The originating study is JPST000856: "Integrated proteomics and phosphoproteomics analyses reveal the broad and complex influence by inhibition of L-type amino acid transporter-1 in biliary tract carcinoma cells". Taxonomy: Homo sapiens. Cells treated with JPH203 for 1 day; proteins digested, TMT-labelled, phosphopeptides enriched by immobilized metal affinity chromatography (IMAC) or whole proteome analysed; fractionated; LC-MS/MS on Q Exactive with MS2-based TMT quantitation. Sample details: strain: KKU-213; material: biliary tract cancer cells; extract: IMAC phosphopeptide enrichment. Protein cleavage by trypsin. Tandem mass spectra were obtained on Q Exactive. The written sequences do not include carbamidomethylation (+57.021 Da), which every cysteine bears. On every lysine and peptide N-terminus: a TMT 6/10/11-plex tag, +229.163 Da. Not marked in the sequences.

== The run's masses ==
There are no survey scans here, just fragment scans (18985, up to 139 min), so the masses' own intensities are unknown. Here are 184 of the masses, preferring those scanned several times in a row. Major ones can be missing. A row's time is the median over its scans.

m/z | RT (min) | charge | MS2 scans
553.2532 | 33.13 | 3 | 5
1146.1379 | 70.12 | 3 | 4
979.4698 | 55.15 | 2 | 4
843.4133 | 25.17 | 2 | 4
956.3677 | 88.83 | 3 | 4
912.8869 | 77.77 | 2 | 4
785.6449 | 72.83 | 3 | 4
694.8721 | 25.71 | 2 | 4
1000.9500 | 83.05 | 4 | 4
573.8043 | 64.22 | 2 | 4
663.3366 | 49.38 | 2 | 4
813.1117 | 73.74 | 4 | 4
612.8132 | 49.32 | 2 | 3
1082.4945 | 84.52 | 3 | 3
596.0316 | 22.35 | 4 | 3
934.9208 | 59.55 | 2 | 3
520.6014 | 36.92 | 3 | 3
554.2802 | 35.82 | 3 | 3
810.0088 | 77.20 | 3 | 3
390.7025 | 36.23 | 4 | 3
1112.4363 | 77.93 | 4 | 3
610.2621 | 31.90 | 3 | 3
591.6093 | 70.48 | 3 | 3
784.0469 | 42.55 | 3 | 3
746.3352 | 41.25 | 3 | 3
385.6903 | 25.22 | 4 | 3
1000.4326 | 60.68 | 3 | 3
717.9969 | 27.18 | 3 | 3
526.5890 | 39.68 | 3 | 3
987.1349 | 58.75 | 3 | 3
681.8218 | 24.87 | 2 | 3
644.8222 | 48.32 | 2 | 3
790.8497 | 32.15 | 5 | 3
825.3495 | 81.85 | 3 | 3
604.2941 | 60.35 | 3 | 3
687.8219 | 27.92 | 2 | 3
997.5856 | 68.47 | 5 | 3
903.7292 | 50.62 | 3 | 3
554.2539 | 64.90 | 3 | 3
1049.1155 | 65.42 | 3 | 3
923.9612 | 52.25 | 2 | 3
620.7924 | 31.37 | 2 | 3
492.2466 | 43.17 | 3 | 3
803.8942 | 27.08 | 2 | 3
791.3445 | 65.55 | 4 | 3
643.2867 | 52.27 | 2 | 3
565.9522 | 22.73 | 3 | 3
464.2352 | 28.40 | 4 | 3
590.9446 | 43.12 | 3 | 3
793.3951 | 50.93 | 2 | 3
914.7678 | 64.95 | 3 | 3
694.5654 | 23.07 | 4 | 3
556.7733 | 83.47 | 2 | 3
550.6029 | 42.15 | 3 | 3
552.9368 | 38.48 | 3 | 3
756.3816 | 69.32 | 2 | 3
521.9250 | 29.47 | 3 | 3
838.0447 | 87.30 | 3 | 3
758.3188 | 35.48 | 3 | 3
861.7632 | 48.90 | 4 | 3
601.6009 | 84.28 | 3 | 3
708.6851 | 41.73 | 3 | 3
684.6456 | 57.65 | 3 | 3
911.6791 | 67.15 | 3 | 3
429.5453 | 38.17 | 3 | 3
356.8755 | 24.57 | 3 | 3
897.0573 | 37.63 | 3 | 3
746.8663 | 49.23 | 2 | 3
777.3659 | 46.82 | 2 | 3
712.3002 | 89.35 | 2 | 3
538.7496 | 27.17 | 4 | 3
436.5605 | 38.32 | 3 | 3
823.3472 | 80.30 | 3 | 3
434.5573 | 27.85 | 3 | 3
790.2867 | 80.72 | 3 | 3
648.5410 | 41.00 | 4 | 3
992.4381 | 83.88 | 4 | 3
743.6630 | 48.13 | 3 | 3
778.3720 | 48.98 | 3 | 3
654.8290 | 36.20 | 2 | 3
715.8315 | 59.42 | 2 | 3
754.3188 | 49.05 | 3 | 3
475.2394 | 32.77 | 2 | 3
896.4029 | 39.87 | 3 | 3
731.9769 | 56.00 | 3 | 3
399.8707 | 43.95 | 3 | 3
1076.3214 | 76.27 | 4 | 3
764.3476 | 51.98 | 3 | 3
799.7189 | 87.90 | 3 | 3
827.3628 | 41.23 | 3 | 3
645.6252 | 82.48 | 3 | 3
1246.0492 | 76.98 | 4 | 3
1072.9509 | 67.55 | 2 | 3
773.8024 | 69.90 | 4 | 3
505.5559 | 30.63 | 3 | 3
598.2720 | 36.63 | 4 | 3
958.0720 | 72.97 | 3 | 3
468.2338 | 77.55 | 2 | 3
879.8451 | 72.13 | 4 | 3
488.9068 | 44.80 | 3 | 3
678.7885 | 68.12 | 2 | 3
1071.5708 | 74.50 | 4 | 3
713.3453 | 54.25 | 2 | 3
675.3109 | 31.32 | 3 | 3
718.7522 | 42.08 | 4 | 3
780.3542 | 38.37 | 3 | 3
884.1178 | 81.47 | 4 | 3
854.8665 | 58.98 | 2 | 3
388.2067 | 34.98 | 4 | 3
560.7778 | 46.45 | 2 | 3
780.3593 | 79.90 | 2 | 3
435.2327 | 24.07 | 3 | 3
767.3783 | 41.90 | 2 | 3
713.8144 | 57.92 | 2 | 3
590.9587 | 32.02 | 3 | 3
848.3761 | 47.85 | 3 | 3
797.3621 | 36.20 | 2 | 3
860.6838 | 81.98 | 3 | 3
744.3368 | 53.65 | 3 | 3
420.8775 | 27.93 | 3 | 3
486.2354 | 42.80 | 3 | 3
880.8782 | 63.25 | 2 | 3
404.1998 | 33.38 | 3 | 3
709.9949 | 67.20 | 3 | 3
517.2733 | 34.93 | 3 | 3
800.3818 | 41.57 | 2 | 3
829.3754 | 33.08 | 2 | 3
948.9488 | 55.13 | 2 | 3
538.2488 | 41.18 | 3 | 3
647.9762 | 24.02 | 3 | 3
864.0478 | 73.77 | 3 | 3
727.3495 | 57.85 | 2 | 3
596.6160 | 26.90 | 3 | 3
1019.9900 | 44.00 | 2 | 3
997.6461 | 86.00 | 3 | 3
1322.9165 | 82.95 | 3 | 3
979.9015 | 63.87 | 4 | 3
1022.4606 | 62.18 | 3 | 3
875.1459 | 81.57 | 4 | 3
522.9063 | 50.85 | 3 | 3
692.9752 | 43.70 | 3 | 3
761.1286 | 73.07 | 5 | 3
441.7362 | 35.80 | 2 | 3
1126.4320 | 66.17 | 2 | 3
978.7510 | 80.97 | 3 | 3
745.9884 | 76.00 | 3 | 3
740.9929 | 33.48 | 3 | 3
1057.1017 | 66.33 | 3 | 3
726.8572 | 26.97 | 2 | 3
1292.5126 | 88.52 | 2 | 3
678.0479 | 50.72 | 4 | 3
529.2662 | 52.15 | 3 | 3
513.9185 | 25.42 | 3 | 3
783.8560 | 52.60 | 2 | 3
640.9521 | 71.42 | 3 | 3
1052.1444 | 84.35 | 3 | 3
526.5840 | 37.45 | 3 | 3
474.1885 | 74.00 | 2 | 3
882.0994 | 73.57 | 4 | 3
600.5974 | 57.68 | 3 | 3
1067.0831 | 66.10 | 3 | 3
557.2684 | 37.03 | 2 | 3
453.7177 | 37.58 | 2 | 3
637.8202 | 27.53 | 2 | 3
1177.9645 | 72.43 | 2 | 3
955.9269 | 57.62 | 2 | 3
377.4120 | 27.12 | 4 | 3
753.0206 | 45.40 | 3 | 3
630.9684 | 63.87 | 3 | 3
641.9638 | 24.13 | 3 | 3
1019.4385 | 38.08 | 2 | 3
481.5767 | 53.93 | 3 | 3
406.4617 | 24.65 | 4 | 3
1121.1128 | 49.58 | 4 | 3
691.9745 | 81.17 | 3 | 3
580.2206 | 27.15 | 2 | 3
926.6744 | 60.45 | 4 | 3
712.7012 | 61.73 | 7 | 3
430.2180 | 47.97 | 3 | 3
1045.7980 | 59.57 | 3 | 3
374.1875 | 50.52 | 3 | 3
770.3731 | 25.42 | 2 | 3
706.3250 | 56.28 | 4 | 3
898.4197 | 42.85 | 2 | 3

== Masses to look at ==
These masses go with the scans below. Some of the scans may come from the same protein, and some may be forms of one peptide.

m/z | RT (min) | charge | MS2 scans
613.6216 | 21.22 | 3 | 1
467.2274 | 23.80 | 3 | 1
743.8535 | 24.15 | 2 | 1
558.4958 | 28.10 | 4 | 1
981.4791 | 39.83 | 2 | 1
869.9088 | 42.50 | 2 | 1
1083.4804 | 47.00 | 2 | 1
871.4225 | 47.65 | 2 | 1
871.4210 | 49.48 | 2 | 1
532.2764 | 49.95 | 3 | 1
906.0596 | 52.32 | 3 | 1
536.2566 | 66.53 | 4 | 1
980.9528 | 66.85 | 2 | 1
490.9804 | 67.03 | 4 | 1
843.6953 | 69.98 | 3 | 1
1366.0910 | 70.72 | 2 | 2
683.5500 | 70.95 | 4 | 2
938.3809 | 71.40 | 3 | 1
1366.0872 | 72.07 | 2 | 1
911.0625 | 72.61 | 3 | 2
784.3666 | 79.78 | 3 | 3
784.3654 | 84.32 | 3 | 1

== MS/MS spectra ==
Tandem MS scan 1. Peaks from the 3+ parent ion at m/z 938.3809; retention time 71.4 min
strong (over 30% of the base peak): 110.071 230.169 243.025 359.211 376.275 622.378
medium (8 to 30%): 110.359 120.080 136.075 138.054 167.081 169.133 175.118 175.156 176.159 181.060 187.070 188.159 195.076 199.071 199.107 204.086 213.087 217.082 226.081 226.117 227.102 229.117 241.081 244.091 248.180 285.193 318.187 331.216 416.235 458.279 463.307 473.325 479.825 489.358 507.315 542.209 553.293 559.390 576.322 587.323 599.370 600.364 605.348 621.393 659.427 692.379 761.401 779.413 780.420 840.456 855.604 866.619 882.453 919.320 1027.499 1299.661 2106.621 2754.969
Fragment matches:
y1 +R 175.118
y6 919.320
b1 +E 359.211
b2 +V 458.279
b3 +F 605.348
b4 +S 692.379
b5 +S 779.413
b5-H2O 761.401
a1 331.216
immonium F 120.080
immonium Y 136.075
intact tag 230.169
b5 isotope 780.420
Top hit: EVFSSCS[+79.9663]SEVVLSGDDEEY[+79.9663]QR via the M+2 peak 30% / EVFSSCSSEVVLS[+79.9663]GDDEEY[+79.9663]QR via the M+2 peak 30% / EVFSSCSS[+79.9663]EVVLSGDDEEY[+79.9663]QR via the M+2 peak 20%
Protein: Neuroblast differentiation-associated protein AHNAK (AHNAK, Q09666), if the peptide is right

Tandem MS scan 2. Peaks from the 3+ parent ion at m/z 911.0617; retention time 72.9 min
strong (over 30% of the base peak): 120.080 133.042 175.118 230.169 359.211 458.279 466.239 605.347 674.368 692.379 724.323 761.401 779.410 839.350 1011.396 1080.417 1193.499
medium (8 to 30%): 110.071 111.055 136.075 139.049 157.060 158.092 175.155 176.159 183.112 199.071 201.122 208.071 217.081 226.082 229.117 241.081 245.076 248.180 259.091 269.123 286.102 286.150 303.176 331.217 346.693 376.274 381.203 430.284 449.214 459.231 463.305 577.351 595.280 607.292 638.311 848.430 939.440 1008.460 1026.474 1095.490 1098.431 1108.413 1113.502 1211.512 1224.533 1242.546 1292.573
Fragment matches:
y1 +R 175.118
y2 +Q 303.176
y3 +Y 466.239
y4 +E 595.280
y5 +E 724.323
y6 +D 839.350
y8 +GD 1011.396
b1 +E 359.211
b2 +V 458.279
b3 +F 605.347
b4 +S 692.379
b5 +S 779.410
b6 +C 939.440
b7 +S 1026.474
b8 +S 1113.502
b9 +E 1242.546
y1-NH3 158.092
y2-NH3 286.150
y3-NH3 449.214
y9-H3PO4 1080.417
y10-H3PO4 1193.499
y11-H3PO4 1292.573
b4-H2O 674.368
b5-H2O 761.401
b7-H2O 1008.460
b8-H2O 1095.490
b9-H2O 1224.533
a1 331.217
a2 430.284
a3 577.351
int. SE-H2O 199.071
int. EV-CO 201.122
int. SE 217.081
int. EV 229.117
int. EE-H2O 241.081
int. DE 245.076
int. EE 259.091
immonium F 120.080
immonium C(cam) 133.042
immonium Y 136.075
intact tag 230.169
Top hit: EVFSSCSSEVVLS[+79.9663]GDDEEYQR 99%
Protein: Neuroblast differentiation-associated protein AHNAK (AHNAK, Q09666)

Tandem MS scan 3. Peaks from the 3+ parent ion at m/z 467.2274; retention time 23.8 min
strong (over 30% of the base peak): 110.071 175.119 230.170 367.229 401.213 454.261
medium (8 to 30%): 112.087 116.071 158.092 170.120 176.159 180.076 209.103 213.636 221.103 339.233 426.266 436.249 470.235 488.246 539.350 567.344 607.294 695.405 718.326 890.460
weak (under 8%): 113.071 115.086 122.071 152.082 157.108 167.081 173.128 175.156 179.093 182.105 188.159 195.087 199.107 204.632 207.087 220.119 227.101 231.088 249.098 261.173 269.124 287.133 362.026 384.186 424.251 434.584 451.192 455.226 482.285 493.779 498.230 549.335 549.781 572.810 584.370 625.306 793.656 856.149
Fragment matches:
y1 +R 175.119
y3 +PE 401.213
b1 +H 367.229
b2 +S 454.261
b3 +I 567.344
b4 +Q 695.405
y1-H2O 157.108
y1-NH3 158.092
y2-NH3 287.133
y3-NH3 384.186
y4-H3PO4 470.235
y5-H3PO4 607.294
b2-H2O 436.249
b3-H2O 549.335
a1 339.233
a2 426.266
a3 539.350
int. PE-CO 199.107
int. PE 227.101
immonium H 110.071
immonium R-NH3 112.087
intact tag 230.170
Top hit: HSIQHS[+79.9663]PER 99%
Protein: Bcl-2-associated transcription factor 1 (BCLAF1, Q9NYF8)

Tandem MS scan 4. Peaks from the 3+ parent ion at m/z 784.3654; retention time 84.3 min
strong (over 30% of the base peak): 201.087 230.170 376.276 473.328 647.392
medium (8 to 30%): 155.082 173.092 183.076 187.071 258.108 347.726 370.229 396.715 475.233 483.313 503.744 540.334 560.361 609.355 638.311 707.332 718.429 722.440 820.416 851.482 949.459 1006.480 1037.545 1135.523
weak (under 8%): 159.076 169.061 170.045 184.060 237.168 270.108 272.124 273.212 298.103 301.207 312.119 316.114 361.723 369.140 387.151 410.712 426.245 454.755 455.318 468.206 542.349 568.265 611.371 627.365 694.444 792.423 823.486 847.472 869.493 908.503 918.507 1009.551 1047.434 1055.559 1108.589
Fragment matches:
y1 +K 376.276
y2 +P 473.328
y2++ 237.168
y3 +S 560.361
y4 +S 647.392
y5 +A 718.429
y6 +E 847.472
y7 +A 918.507
b1 +A 301.207
b2 +S[+79.9663] 468.206
b4 +LG 638.311
b7 +S[+79.9663]LE 1047.434
y2-H2O 455.318
y3-H2O 542.349
b2-H3PO4 370.229
b3-H3PO4 483.313
b4-H3PO4 540.334
b5-H3PO4 707.332
b6-H3PO4 820.416
b7-H3PO4 949.459
b8-H3PO4 1006.480
b9-H3PO4 1135.523
a1 273.212
int. AS 159.076
int. EG-H2O 169.061
int. EA-CO 173.092
int. EA-H2O 183.076
int. EG 187.071
int. EA 201.087
int. GEA 258.108
int. AEA 272.124
int. EGE-H2O 298.103
int. EGE 316.114
int. EGEA 387.151
intact tag 230.170
Top hit: AS[+79.9663]LGS[+79.9663]LEGEAEAEASSPK 99%
Protein: Neuroblast differentiation-associated protein AHNAK (AHNAK, Q09666)

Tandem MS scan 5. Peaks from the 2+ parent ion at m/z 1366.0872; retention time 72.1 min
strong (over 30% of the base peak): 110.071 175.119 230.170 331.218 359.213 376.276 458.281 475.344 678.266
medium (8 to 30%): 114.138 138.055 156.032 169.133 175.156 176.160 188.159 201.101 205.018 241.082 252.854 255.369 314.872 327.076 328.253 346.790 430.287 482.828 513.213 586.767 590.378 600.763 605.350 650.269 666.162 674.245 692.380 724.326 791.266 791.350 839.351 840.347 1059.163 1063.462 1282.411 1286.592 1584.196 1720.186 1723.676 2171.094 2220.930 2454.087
Fragment matches:
y1 +R 175.119
y5 724.326
y6 +D 839.351
b1 +E 359.213
b2 +V 458.281
b3 +F 605.350
b4 +S 692.380
a1 331.218
a2 430.287
intact tag 230.170
Top hit: EVFSS[+79.9663]CSSEVVLSGDDEEYQR 40% / EVFSSCS[+79.9663]SEVVLSGDDEEYQR 25% / EVFSSCSS[+79.9663]EVVLSGDDEEYQR 15%
Protein: Neuroblast differentiation-associated protein AHNAK (AHNAK, Q09666)

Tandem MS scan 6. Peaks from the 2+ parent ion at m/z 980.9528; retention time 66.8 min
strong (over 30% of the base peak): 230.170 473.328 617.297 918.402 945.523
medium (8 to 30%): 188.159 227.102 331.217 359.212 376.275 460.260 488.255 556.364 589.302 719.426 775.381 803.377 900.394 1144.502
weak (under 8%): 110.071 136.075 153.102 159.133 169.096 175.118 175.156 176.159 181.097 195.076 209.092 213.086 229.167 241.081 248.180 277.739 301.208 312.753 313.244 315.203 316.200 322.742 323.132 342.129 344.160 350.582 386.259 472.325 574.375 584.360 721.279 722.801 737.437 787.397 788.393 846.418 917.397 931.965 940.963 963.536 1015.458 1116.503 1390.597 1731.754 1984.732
Fragment matches:
y1 +K 376.275
y2 +P 473.328
b1 +E 359.212
b2 +E 488.255
b3 +E 617.297
b4 +W 803.377
b5 +D 918.402
b6 +P 1015.458
b7 +E 1144.502
y3-H3PO4 556.364
y4-H3PO4 719.426
y6-H3PO4 945.523
b5-H2O 900.394
b9-H3PO4 1390.597
a1 331.217
a2 460.260
a3 589.302
a4 775.381
a7 1116.503
p-H3PO4++ 931.965
int. PE-H2O 209.092
int. DP 213.086
int. PE 227.102
int. DPE 342.129
immonium Y 136.075
intact tag 230.170
Top hit: EEEWDPEYT[+79.9663]PK 99%
Protein: Bcl-2-associated transcription factor 1 (BCLAF1, Q9NYF8) (or a close relative)

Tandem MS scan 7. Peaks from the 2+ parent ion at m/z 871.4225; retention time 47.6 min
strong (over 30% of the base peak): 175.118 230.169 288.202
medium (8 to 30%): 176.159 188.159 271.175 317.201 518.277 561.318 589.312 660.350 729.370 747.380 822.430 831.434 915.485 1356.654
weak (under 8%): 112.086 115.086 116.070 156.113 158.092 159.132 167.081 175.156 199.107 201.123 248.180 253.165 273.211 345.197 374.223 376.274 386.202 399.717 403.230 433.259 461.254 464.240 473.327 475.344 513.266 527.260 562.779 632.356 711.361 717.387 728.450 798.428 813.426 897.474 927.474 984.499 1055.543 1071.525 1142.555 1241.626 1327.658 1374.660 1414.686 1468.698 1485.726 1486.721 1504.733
Fragment matches:
y1 +R 175.118
y2 +I 288.202
y3 +D 403.230
y7 717.387
y9 +PT 915.485
b1 +S 317.201
b2 +G 374.223
b3 +S 461.254
b4 +G 518.277
b5 +A 589.312
b6 +A 660.350
y1-NH3 158.092
y2-NH3 271.175
y3-NH3 386.202
y9-H2O 897.474
y11-H3PO4 1055.543
y15-H3PO4 1327.658
b7-H3PO4 729.370
b9-H3PO4 927.474
b10-H3PO4 984.499
b11-H3PO4 1071.525
b12-H3PO4 1142.555
b13-H3PO4 1241.626
b14-H3PO4 1356.654
a3 433.259
a5 561.318
a6 632.356
p-H3PO4++ 822.430
int. PT 199.107
int. PTGSAV 513.266
immonium R-NH3 112.086
intact tag 230.169
Top hit: SGSGAAS[+79.9663]PTGSAVDIR 95%
Protein: Neuroblast differentiation-associated protein AHNAK (AHNAK, Q09666)

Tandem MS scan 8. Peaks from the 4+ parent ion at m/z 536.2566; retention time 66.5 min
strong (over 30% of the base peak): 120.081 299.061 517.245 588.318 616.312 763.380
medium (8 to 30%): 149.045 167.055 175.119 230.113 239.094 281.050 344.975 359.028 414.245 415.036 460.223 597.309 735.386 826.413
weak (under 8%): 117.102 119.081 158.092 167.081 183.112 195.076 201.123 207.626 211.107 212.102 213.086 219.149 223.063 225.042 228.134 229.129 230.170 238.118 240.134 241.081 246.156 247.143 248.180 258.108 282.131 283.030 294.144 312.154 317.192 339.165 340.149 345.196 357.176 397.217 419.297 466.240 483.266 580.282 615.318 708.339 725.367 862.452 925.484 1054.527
Fragment matches:
y1 +R 175.119
y2 +A 246.156
y3 +A 317.192
y4 +P 414.245
y4++ 207.626
b1 +D 345.196
b2 +D 460.223
b3 +G 517.245
b4 +V 616.312
b5 +F 763.380
b6 +V 862.452
y1-NH3 158.092
y2-NH3 229.129
y4-NH3 397.217
y5-H3PO4 483.266
y6-H3PO4 597.309
y7-H3PO4 725.367
y8-H3PO4 826.413
y9-H3PO4 925.484
y10-H3PO4 1054.527
a4 588.318
a5 735.386
int. VT-H2O 183.112
int. VT 201.123
int. TQ-H2O 212.102
int. VF-CO 219.149
int. VQ 228.134
int. TQ 230.113
int. PAA 240.134
int. VF 247.143
int. QE 258.108
int. VQE-H2O 339.165
int. VQE 357.176
immonium F 120.081
intact tag 230.170
Top hit: DDGVFVQEVTQNS[+79.9663]PAAR 98%
Protein: Neuroblast differentiation-associated protein AHNAK (AHNAK, Q09666)

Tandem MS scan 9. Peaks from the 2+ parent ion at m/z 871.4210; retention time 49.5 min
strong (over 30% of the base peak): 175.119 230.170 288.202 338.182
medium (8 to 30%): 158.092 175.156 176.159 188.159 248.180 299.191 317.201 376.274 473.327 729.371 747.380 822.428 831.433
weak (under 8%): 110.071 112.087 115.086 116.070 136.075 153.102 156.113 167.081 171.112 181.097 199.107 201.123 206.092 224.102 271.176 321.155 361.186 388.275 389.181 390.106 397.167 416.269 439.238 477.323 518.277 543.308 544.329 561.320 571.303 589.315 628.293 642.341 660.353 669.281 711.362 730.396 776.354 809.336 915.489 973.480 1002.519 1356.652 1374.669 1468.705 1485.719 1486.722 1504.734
Same precursor as scan 7, but 2 min later. The peaks in common include that scan's b1, b4, b5, b6, y1, y2 and y9.
Fragment matches:
y1 +R 175.119
y2 +I 288.202
y9 915.489
b1 +S 317.201
b4 +GSG 518.277
b5 +A 589.315
b6 +A 660.353
y1-NH3 158.092
y2-NH3 271.176
b5-H2O 571.303
b6-H2O 642.341
b7-H3PO4 729.371
b7-H2O 809.336
b14-H3PO4 1356.652
a5 561.320
p-H3PO4++ 822.428
immonium R-NH3 112.087
intact tag 230.170
Top hit: SGSGAAS[+79.9663]PTGSAVDIR 55% / S[+79.9663]GSGAASPTGSAVDIR 15% / SGS[+79.9663]GAASPTGSAVDIR 15%
Protein: Neuroblast differentiation-associated protein AHNAK (AHNAK, Q09666)

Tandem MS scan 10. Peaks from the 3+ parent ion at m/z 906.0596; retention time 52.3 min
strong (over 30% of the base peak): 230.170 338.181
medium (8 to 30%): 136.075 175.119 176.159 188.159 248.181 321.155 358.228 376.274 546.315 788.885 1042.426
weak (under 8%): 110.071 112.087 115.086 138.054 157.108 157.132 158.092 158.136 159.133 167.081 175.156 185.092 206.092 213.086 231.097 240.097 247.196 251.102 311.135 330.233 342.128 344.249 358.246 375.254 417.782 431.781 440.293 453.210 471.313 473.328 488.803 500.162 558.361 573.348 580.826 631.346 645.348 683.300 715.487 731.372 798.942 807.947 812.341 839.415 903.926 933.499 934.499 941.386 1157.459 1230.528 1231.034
Fragment matches:
y1 +R 175.119
y2 +Y 338.181
y3 +D 453.210
y5 +TE 683.300
y6 +E 812.341
y7 +E 941.386
y8 +T 1042.426
y9 +D 1157.459
b1 +Q 358.228
b2 +K 715.487
b2++ 358.246
b3++ +F 431.781
b4++ +N 488.803
b5++ +D 546.315
y1-H2O 157.108
y1-NH3 158.092
y2-NH3 321.155
b6-H3PO4++ 580.826
b7-H3PO4++ 645.348
b9-H3PO4++ 731.372
b10-H3PO4++ 788.885
b11-H3PO4++ 839.415
b12-H3PO4++ 903.926
a1 330.233
int. TE-H2O 213.086
int. TE 231.097
immonium R-NH3 112.087
immonium Y 136.075
intact tag 230.170
Top hit: QKFNDS[+79.9663]EGDDTEETEDYR 99%
Protein: Bcl-2-associated transcription factor 1 (BCLAF1, Q9NYF8)

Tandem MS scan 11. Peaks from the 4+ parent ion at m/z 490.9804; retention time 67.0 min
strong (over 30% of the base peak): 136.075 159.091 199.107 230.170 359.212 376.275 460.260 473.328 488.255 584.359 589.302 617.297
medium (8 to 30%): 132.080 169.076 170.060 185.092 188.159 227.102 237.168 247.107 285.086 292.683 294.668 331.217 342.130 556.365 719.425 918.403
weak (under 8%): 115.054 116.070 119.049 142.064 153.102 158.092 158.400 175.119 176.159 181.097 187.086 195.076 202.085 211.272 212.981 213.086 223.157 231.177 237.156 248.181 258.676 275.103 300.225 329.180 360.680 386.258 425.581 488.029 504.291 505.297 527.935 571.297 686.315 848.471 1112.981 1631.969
The same neutral mass as scan 6, at another charge and at about the same time. Shared peaks include scan 6's b1, b2, b3, b5, y1 and y2.
Fragment matches:
y1 +K 376.275
y2 +P 473.328
y2++ 237.168
b1 +E 359.212
b2 +E 488.255
b3 +E 617.297
b5 +WD 918.403
y3-H3PO4 556.365
y4-H3PO4 719.425
y5-H3PO4 848.471
a1 331.217
a2 460.260
a3 589.302
int. DP-CO 185.092
int. PE-CO 199.107
int. DP 213.086
int. PE 227.102
int. DPE 342.130
immonium Y 136.075
immonium W 159.091
intact tag 230.170
Top hit: EEEWDPEYT[+79.9663]PK 99%
Protein: Bcl-2-associated transcription factor 1 (BCLAF1, Q9NYF8) (or a close relative)

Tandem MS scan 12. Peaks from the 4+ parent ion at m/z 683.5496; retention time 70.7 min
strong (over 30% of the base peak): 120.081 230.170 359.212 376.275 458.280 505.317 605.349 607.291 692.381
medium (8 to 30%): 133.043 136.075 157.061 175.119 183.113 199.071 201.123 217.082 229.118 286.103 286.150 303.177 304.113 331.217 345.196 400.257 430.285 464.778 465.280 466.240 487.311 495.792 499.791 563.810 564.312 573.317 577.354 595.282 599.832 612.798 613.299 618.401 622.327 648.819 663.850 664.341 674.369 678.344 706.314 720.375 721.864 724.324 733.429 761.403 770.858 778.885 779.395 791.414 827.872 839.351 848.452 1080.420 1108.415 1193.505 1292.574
The same neutral mass as scan 2, at another charge, but 2 min earlier. The peaks in common include scan 2's b3, b4, y1, y2, y3, y4, y5 and y6.
Fragment matches:
y1 +R 175.119
y2 +Q 303.177
y3 +Y 466.240
y4 +E 595.282
y5 +E 724.324
y6 +D 839.351
b1 +E 359.212
b2 +V 458.280
b3 +F 605.349
b4 +S 692.381
y2-NH3 286.150
y5-H2O 706.314
y9-H3PO4 1080.420
y10-H3PO4 1193.505
y11-H3PO4 1292.574
b4-H2O 674.369
b5-H2O 761.403
a1 331.217
a2 430.285
a3 577.354
int. SE-H2O 199.071
int. EV-CO 201.123
int. SE 217.082
int. EV 229.118
int. SSE-H2O 286.103
int. SSE 304.113
immonium F 120.081
immonium C(cam) 133.043
immonium Y 136.075
intact tag 230.170
Top hit: EVFSSCSSEVVLS[+79.9663]GDDEEYQR 95%
Protein: Neuroblast differentiation-associated protein AHNAK (AHNAK, Q09666)

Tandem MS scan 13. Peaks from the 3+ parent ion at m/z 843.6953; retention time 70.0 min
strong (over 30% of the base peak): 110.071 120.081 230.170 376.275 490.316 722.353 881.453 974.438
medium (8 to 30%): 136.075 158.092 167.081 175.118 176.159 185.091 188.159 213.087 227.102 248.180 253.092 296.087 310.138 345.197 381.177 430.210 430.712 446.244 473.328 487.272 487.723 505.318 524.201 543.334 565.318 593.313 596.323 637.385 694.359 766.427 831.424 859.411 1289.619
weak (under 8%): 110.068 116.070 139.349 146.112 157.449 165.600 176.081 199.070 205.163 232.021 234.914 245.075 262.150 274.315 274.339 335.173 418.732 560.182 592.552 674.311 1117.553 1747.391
Fragment matches:
y1 +K 376.275
y2 +N 490.316
y3 +F 637.385
y4 +E 766.427
y5 +D 881.453
b1 +D 345.197
b2 +T 446.244
b3 +F 593.313
b4 +E 722.353
b5 +H 859.411
b5++ 430.210
b6 +D 974.438
b6++ 487.723
a3 565.318
a4 694.359
int. DP-CO 185.091
int. DP 213.087
int. DE 245.075
int. HD 253.092
immonium H 110.071
immonium F 120.081
intact tag 230.170
b5++ isotope 430.712
Top hit: DTFEHDPS[+79.9663]ES[+79.9663]IDEFNK via the M+1 peak 99%
Protein: Bcl-2-associated transcription factor 1 (BCLAF1, Q9NYF8)

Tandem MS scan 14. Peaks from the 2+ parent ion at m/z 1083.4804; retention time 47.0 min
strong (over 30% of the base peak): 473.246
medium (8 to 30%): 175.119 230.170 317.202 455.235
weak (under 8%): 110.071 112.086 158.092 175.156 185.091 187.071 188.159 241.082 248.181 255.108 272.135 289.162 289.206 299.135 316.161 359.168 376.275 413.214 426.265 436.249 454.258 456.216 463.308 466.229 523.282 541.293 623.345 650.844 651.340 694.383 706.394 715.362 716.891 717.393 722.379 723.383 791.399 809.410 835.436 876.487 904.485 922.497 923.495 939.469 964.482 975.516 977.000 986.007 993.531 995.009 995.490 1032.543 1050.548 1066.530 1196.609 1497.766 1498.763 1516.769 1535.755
Fragment matches:
y1 +R 175.119
y2 +N 289.162
y4 +PS 473.246
y10 995.490
y11 +A 1066.530
b1 +S 317.202
b2 +H 454.258
y1-NH3 158.092
y2-NH3 272.135
y3-NH3 359.168
y4-H2O 455.235
y4-NH3 456.216
b2-H2O 436.249
b3-H3PO4 523.282
b4-H3PO4 651.340
b5-H3PO4 722.379
a1 289.206
a2 426.265
int. PS 185.091
int. PSN 299.135
int. PGPVD 466.229
immonium H 110.071
immonium R-NH3 112.086
intact tag 230.170
Top hit: SHS[+79.9663]QAS[+79.9663]LAGPGPVDPSNR 98%
Protein: Cingulin (CGN, Q9P2M7)

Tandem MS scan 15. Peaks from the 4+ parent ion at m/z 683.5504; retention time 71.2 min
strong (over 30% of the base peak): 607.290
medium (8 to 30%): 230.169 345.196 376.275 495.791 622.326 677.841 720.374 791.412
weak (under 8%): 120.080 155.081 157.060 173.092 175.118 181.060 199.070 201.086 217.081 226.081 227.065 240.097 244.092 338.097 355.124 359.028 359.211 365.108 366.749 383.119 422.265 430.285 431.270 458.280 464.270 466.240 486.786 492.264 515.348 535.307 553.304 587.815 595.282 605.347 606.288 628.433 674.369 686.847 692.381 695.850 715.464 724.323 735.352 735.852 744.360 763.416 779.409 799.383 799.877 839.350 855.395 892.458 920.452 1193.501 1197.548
Same precursor as scan 12. Shared peaks include scan 12's b2, b3, b4, y1, y3, y4, y5 and y6.
Fragment matches:
y1 +R 175.118
y3 +YQ 466.240
y4 +E 595.282
y5 +E 724.323
y6 +D 839.350
b1 +E 359.211
b2 +V 458.280
b3 +F 605.347
b4 +S 692.381
b5 +S 779.409
y10-H3PO4 1193.501
b4-H2O 674.369
a2 430.285
immonium F 120.080
intact tag 230.169
Top hit: EVFSSCSSEVVLS[+79.9663]GDDEEYQR 70% / EVFSSCS[+79.9663]SEVVLSGDDEEYQR 10% / EVFSSCSS[+79.9663]EVVLSGDDEEYQR 10%
Protein: Neuroblast differentiation-associated protein AHNAK (AHNAK, Q09666)

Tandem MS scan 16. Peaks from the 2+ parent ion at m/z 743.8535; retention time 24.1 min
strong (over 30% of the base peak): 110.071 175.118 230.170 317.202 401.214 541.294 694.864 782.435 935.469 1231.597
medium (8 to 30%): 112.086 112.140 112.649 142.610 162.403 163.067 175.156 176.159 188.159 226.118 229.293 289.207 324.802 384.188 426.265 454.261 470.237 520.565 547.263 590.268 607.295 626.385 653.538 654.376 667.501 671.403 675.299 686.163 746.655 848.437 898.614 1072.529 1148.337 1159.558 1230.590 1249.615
Relative to scan 3, the neutral mass is about 87.03 Da heavier. The peaks in common include scan 3's y1 and y3. Shifted by that mass: that scan's b1 to 454.261 (b2 here), b2 to 541.294 (b3 here), b3 to 654.376 (b4 here), b4 to 782.435 (b5 here).
Fragment matches:
y1 +R 175.118
y3 +PE 401.214
b1 +S 317.202
b2 +H 454.261
b3 +S 541.294
b4 +I 654.376
b5 +Q 782.435
y3-NH3 384.188
y4-H3PO4 470.237
y5-H3PO4 607.295
y7-H3PO4 848.437
y8-H3PO4 935.469
y9-H3PO4 1072.529
a1 289.207
a2 426.265
a4 626.385
p-H3PO4++ 694.864
immonium H 110.071
immonium R-NH3 112.086
intact tag 230.170
Top hit: SHSIQHS[+79.9663]PER 99%
Protein: Bcl-2-associated transcription factor 1 (BCLAF1, Q9NYF8)

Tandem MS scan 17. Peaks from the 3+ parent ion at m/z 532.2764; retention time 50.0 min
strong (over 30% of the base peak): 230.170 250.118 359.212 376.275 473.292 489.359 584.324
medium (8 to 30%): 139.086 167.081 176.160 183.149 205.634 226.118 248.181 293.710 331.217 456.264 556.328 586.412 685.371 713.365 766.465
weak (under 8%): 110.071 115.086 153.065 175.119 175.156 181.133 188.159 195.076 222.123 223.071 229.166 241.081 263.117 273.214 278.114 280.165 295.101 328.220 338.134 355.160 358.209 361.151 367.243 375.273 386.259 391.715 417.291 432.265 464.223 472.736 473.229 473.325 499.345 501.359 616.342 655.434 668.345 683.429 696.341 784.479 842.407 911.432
Fragment matches:
y1 +K 376.275
y2 +L 489.359
y3 +P 586.412
y3++ 293.710
b1 +E 359.212
b2 +P 456.264
b3 +Q 584.324
b4 +E 713.365
b5 +E 842.407
y4-H3PO4 655.434
y4-H3PO4++ 328.220
y5-H3PO4 784.479
b4-NH3 696.341
b6-H3PO4 911.432
a1 331.217
a3 556.328
a4 685.371
int. PQ 226.118
int. PQE 355.160
intact tag 230.170
Top hit: EPQEES[+79.9663]PLK 99%
Protein: Bcl-2-associated transcription factor 1 (BCLAF1, Q9NYF8)

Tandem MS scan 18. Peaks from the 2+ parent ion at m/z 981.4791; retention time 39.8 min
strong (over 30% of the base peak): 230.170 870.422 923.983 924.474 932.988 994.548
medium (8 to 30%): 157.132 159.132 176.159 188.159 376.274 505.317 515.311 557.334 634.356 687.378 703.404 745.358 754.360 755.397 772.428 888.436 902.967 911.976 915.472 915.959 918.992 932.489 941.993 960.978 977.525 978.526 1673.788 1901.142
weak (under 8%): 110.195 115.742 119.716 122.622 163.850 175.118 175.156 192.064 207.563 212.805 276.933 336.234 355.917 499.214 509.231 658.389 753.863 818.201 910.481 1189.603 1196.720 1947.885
Fragment matches:
y1 +K 376.274
y2 +E 505.317
y3 +E 634.356
y6 +GFR 994.548
b3 +GNR 557.334
y6-NH3 977.525
b5-H3PO4 755.397
b6-H3PO4 870.422
p-H3PO4++ 932.489
intact tag 230.170
y6-NH3 isotope 978.526
Top hit: GNRES[+79.9663]DGFREEK 99%
Protein: Bcl-2-associated transcription factor 1 (BCLAF1, Q9NYF8)

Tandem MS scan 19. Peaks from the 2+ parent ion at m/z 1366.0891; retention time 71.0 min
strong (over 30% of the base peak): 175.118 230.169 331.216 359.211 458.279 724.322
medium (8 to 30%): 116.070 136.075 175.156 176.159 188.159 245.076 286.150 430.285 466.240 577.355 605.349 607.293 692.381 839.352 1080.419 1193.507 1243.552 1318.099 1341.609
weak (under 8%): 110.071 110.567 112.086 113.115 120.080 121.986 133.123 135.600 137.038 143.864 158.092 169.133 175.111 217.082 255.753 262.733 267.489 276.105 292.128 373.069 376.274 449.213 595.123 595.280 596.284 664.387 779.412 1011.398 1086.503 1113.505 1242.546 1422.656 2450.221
Same neutral mass as scan 2, in a different charge state, but 2 min earlier. Shared peaks include that scan's b8, b9, y1, y3, y4, y5, y6 and y8.
Fragment matches:
y1 +R 175.118
y3 +YQ 466.240
y4 +E 595.280
y5 +E 724.322
y6 +D 839.352
y8 +GD 1011.398
b1 +E 359.211
b2 +V 458.279
b3 +F 605.349
b4 +S 692.381
b5 +S 779.412
b8 +CSS 1113.505
b9 +E 1242.546
b10 +V 1341.609
y1-NH3 158.092
y2-NH3 286.150
y3-NH3 449.213
y9-H3PO4 1080.419
y10-H3PO4 1193.507
a1 331.216
a2 430.285
a3 577.355
a4 664.387
int. SE 217.082
int. DE 245.076
int. YQ 292.128
immonium R-NH3 112.086
immonium F 120.080
immonium Y 136.075
intact tag 230.169
Top hit: EVFSSCSSEVVLS[+79.9663]GDDEEYQR 99%
Protein: Neuroblast differentiation-associated protein AHNAK (AHNAK, Q09666)

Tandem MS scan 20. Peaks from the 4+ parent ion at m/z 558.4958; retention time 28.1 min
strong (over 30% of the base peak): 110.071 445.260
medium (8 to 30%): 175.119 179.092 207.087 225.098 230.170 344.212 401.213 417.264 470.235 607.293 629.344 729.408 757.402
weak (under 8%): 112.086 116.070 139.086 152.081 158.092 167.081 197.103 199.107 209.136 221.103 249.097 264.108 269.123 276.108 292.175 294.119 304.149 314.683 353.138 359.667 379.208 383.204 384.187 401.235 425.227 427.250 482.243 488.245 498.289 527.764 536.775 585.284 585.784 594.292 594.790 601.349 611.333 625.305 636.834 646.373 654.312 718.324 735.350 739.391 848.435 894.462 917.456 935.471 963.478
Fragment matches:
y1 +R 175.119
y3 +PE 401.213
y5++ +HS[+79.9663] 353.138
b1 +N 344.212
b2 +T 445.260
b4 +PS 629.344
b5 +Q 757.402
b6 +H 894.462
y1-NH3 158.092
y3-H2O 383.204
y3-NH3 384.187
y4-H3PO4 470.235
y5-H3PO4 607.293
y5-H3PO4++ 304.149
y6-H3PO4 735.350
y7-H3PO4 848.435
y8-H3PO4 935.471
b2-H2O 427.250
b4-H2O 611.333
b5-H2O 739.391
b7-H3PO4 963.478
b7-H3PO4++ 482.243
b9-H3PO4++ 594.292
a2 417.264
a4 601.349
a5 729.408
int. HS-CO 197.103
int. TP 199.107
int. HS-H2O 207.087
int. HS 225.098
int. IQH 379.208
immonium H 110.071
immonium R-NH3 112.086
intact tag 230.170
b9-H3PO4++ isotope 594.790
Top hit: NTPSQHS[+79.9663]HSIQHS[+79.9663]PER 98%
Protein: Bcl-2-associated transcription factor 1 (BCLAF1, Q9NYF8)

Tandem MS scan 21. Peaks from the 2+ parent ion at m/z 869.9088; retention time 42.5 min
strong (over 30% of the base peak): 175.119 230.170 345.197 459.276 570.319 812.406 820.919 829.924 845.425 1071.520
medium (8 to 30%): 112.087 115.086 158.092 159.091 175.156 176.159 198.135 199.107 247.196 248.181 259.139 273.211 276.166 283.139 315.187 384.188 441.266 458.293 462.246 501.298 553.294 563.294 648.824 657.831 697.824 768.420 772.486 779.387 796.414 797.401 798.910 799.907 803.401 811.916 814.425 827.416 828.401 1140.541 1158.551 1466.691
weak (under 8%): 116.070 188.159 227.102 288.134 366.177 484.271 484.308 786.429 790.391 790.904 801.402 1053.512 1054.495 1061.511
Fragment matches:
y1 +R 175.119
y2 +T 276.166
y3 +W 462.246
y4 +T 563.294
y7 +PGQ 845.425
y9 +PE 1071.520
b1 +D 345.197
b2 +R 501.298
y1-NH3 158.092
y2-NH3 259.139
y6-NH3++ 366.177
y7-H2O 827.416
y7-NH3 828.401
y9-H2O 1053.512
y9-NH3 1054.495
y10-H3PO4 1140.541
y11-H3PO4++ 648.824
b2-NH3 484.271
b3-H3PO4 570.319
b5-H3PO4 796.414
p-H3PO4++ 820.919
int. PE-CO 199.107
int. PE 227.102
int. PGQ 283.139
int. TW 288.134
int. PGQT 384.188
immonium R-NH3 112.087
immonium W 159.091
intact tag 230.170
Top hit: DRS[+79.9663]PEPGQTWTR 99%
Protein: Neuroblast differentiation-associated protein AHNAK (AHNAK, Q09666)

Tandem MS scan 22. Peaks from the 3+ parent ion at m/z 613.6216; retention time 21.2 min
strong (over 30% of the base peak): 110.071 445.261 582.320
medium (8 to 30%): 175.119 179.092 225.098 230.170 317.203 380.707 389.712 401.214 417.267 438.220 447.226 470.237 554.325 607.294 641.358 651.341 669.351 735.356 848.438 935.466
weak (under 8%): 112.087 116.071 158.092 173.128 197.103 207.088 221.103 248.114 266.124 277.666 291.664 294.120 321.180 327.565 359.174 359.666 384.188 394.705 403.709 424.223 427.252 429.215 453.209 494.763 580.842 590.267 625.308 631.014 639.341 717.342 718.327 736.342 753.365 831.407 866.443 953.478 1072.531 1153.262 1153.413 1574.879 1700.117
Against scan 16, the neutral mass is about 352.15 Da heavier. The peaks in common include that scan's b1, y1 and y3.
Fragment matches:
y1 +R 175.119
y3 +PE 401.214
y5 +HS 625.308
y6 +Q 753.365
y7 +I 866.443
b1 +S 317.203
b2 +Q 445.261
b3 +H 582.320
b3++ 291.664
b4 +S 669.351
b5++ +H 403.709
y1-NH3 158.092
y3-NH3 384.188
y4-H2O 470.237
y5-H2O 607.294
y6-H2O 735.356
y6-NH3 736.342
y7-H2O 848.438
y8-H3PO4 935.466
y9-H3PO4 1072.531
b2-H2O 427.252
b4-H2O 651.341
b5-H2O++ 394.705
b6-H3PO4++ 438.220
b7-H3PO4++ 494.763
a2 417.267
a3 554.325
a4 641.358
int. HS-CO 197.103
int. HS-H2O 207.088
int. HS 225.098
int. QH 266.124
immonium H 110.071
immonium R-NH3 112.087
intact tag 230.170
Top hit: SQHSHS[+79.9663]IQHSPER 90% / SQHSHSIQHS[+79.9663]PER 5%
Protein: Bcl-2-associated transcription factor 1 (BCLAF1, Q9NYF8)

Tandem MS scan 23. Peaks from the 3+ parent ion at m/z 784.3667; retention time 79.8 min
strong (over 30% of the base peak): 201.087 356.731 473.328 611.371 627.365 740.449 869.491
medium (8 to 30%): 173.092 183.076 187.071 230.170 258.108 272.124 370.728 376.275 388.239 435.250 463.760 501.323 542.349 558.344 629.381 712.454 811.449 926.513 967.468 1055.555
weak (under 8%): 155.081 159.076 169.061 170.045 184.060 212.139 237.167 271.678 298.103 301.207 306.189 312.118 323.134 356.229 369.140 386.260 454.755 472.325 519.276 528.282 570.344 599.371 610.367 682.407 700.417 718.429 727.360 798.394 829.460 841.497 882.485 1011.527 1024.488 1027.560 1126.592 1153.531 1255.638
Same precursor as scan 4, but 5 min earlier. A modification may sit on another residue here, which would move the fragments between the two sites. Shared peaks include scan 4's b1, y1, y2 and y2++.
Fragment matches:
y1 +K 376.275
y2 +P 473.328
y2++ 237.167
y4 +SS[+79.9663] 727.360
y5 +A 798.394
b1 +A 301.207
b2 +S 388.239
b3 +L 501.323
b4 +G 558.344
b7 +S[+79.9663]LE 967.468
b8 +G 1024.488
b9 +E 1153.531
y3-H3PO4 542.349
y3-H3PO4++ 271.678
y4-H3PO4 629.381
y5-H3PO4 700.417
y6-H3PO4 829.460
b5-H3PO4 627.365
b6-H3PO4 740.449
b7-H3PO4 869.491
b8-H3PO4 926.513
b9-H3PO4 1055.555
b10-H3PO4 1126.592
b11-H3PO4 1255.638
int. AS 159.076
int. EG-H2O 169.061
int. EA-CO 173.092
int. EA-H2O 183.076
int. EG 187.071
int. EA 201.087
int. GEA 258.108
int. AEA 272.124
intact tag 230.170
Top hit: ASLGS[+79.9663]LEGEAEAEASS[+79.9663]PK 99%
Protein: Neuroblast differentiation-associated protein AHNAK (AHNAK, Q09666)

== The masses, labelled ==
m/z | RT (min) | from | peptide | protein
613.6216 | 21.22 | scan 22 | SQHSHS[+79.9663]IQHSPER (site uncertain) | BCLAF1
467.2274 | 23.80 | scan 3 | HSIQHS[+79.9663]PER | BCLAF1
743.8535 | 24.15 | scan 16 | SHSIQHS[+79.9663]PER | BCLAF1
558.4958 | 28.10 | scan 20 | NTPSQHS[+79.9663]HSIQHS[+79.9663]PER | BCLAF1
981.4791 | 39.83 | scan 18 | GNRES[+79.9663]DGFREEK | BCLAF1
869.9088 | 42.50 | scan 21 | DRS[+79.9663]PEPGQTWTR | AHNAK
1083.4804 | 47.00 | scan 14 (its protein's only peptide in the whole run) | SHS[+79.9663]QAS[+79.9663]LAGPGPVDPSNR | CGN (rests on one peptide)
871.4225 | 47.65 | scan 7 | SGSGAAS[+79.9663]PTGSAVDIR | AHNAK
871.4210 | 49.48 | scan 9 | SGSGAAS[+79.9663]PTGSAVDIR (site uncertain) | AHNAK
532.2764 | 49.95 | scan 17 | EPQEES[+79.9663]PLK | BCLAF1
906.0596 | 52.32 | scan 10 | QKFNDS[+79.9663]EGDDTEETEDYR | BCLAF1
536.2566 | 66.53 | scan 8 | DDGVFVQEVTQNS[+79.9663]PAAR | AHNAK
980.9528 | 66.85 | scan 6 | EEEWDPEYT[+79.9663]PK | BCLAF1 (or a close relative)
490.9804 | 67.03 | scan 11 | EEEWDPEYT[+79.9663]PK | BCLAF1 (or a close relative)
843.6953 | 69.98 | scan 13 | DTFEHDPS[+79.9663]ES[+79.9663]IDEFNK via the M+1 peak | BCLAF1
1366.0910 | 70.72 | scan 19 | EVFSSCSSEVVLS[+79.9663]GDDEEYQR | AHNAK
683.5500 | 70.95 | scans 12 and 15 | EVFSSCSSEVVLS[+79.9663]GDDEEYQR | AHNAK
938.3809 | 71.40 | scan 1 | EVFSSCS[+79.9663]SEVVLSGDDEEY[+79.9663]QR via the M+2 peak (only a guess) | AHNAK, if the peptide is right
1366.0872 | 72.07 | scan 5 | EVFSS[+79.9663]CSSEVVLSGDDEEYQR (site uncertain) | AHNAK
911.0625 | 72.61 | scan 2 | EVFSSCSSEVVLS[+79.9663]GDDEEYQR | AHNAK
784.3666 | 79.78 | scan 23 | ASLGS[+79.9663]LEGEAEAEASS[+79.9663]PK | AHNAK
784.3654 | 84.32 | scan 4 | AS[+79.9663]LGS[+79.9663]LEGEAEAEASSPK | AHNAK

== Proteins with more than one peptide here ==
- Scans 2, 4, 5, 7, 8, 9, 12, 15, 19, 21 and 23: 5 peptides of Neuroblast differentiation-associated protein AHNAK (AHNAK, Q09666). These scans cover residues 29-45, 91-123, 210-225 and 5748-5765 of its 5890 residues. Scan 1 may belong here too.
- Scans 3, 6, 10, 11, 13, 16, 17, 18, 20 and 22: 9 peptides of Bcl-2-associated transcription factor 1 (BCLAF1, Q9NYF8). These scans cover residues 172-180, 189-204, 256-271, 392-409, 446-457 and 832-842 of its 920 residues. 1 of the peptides could also come from a close relative.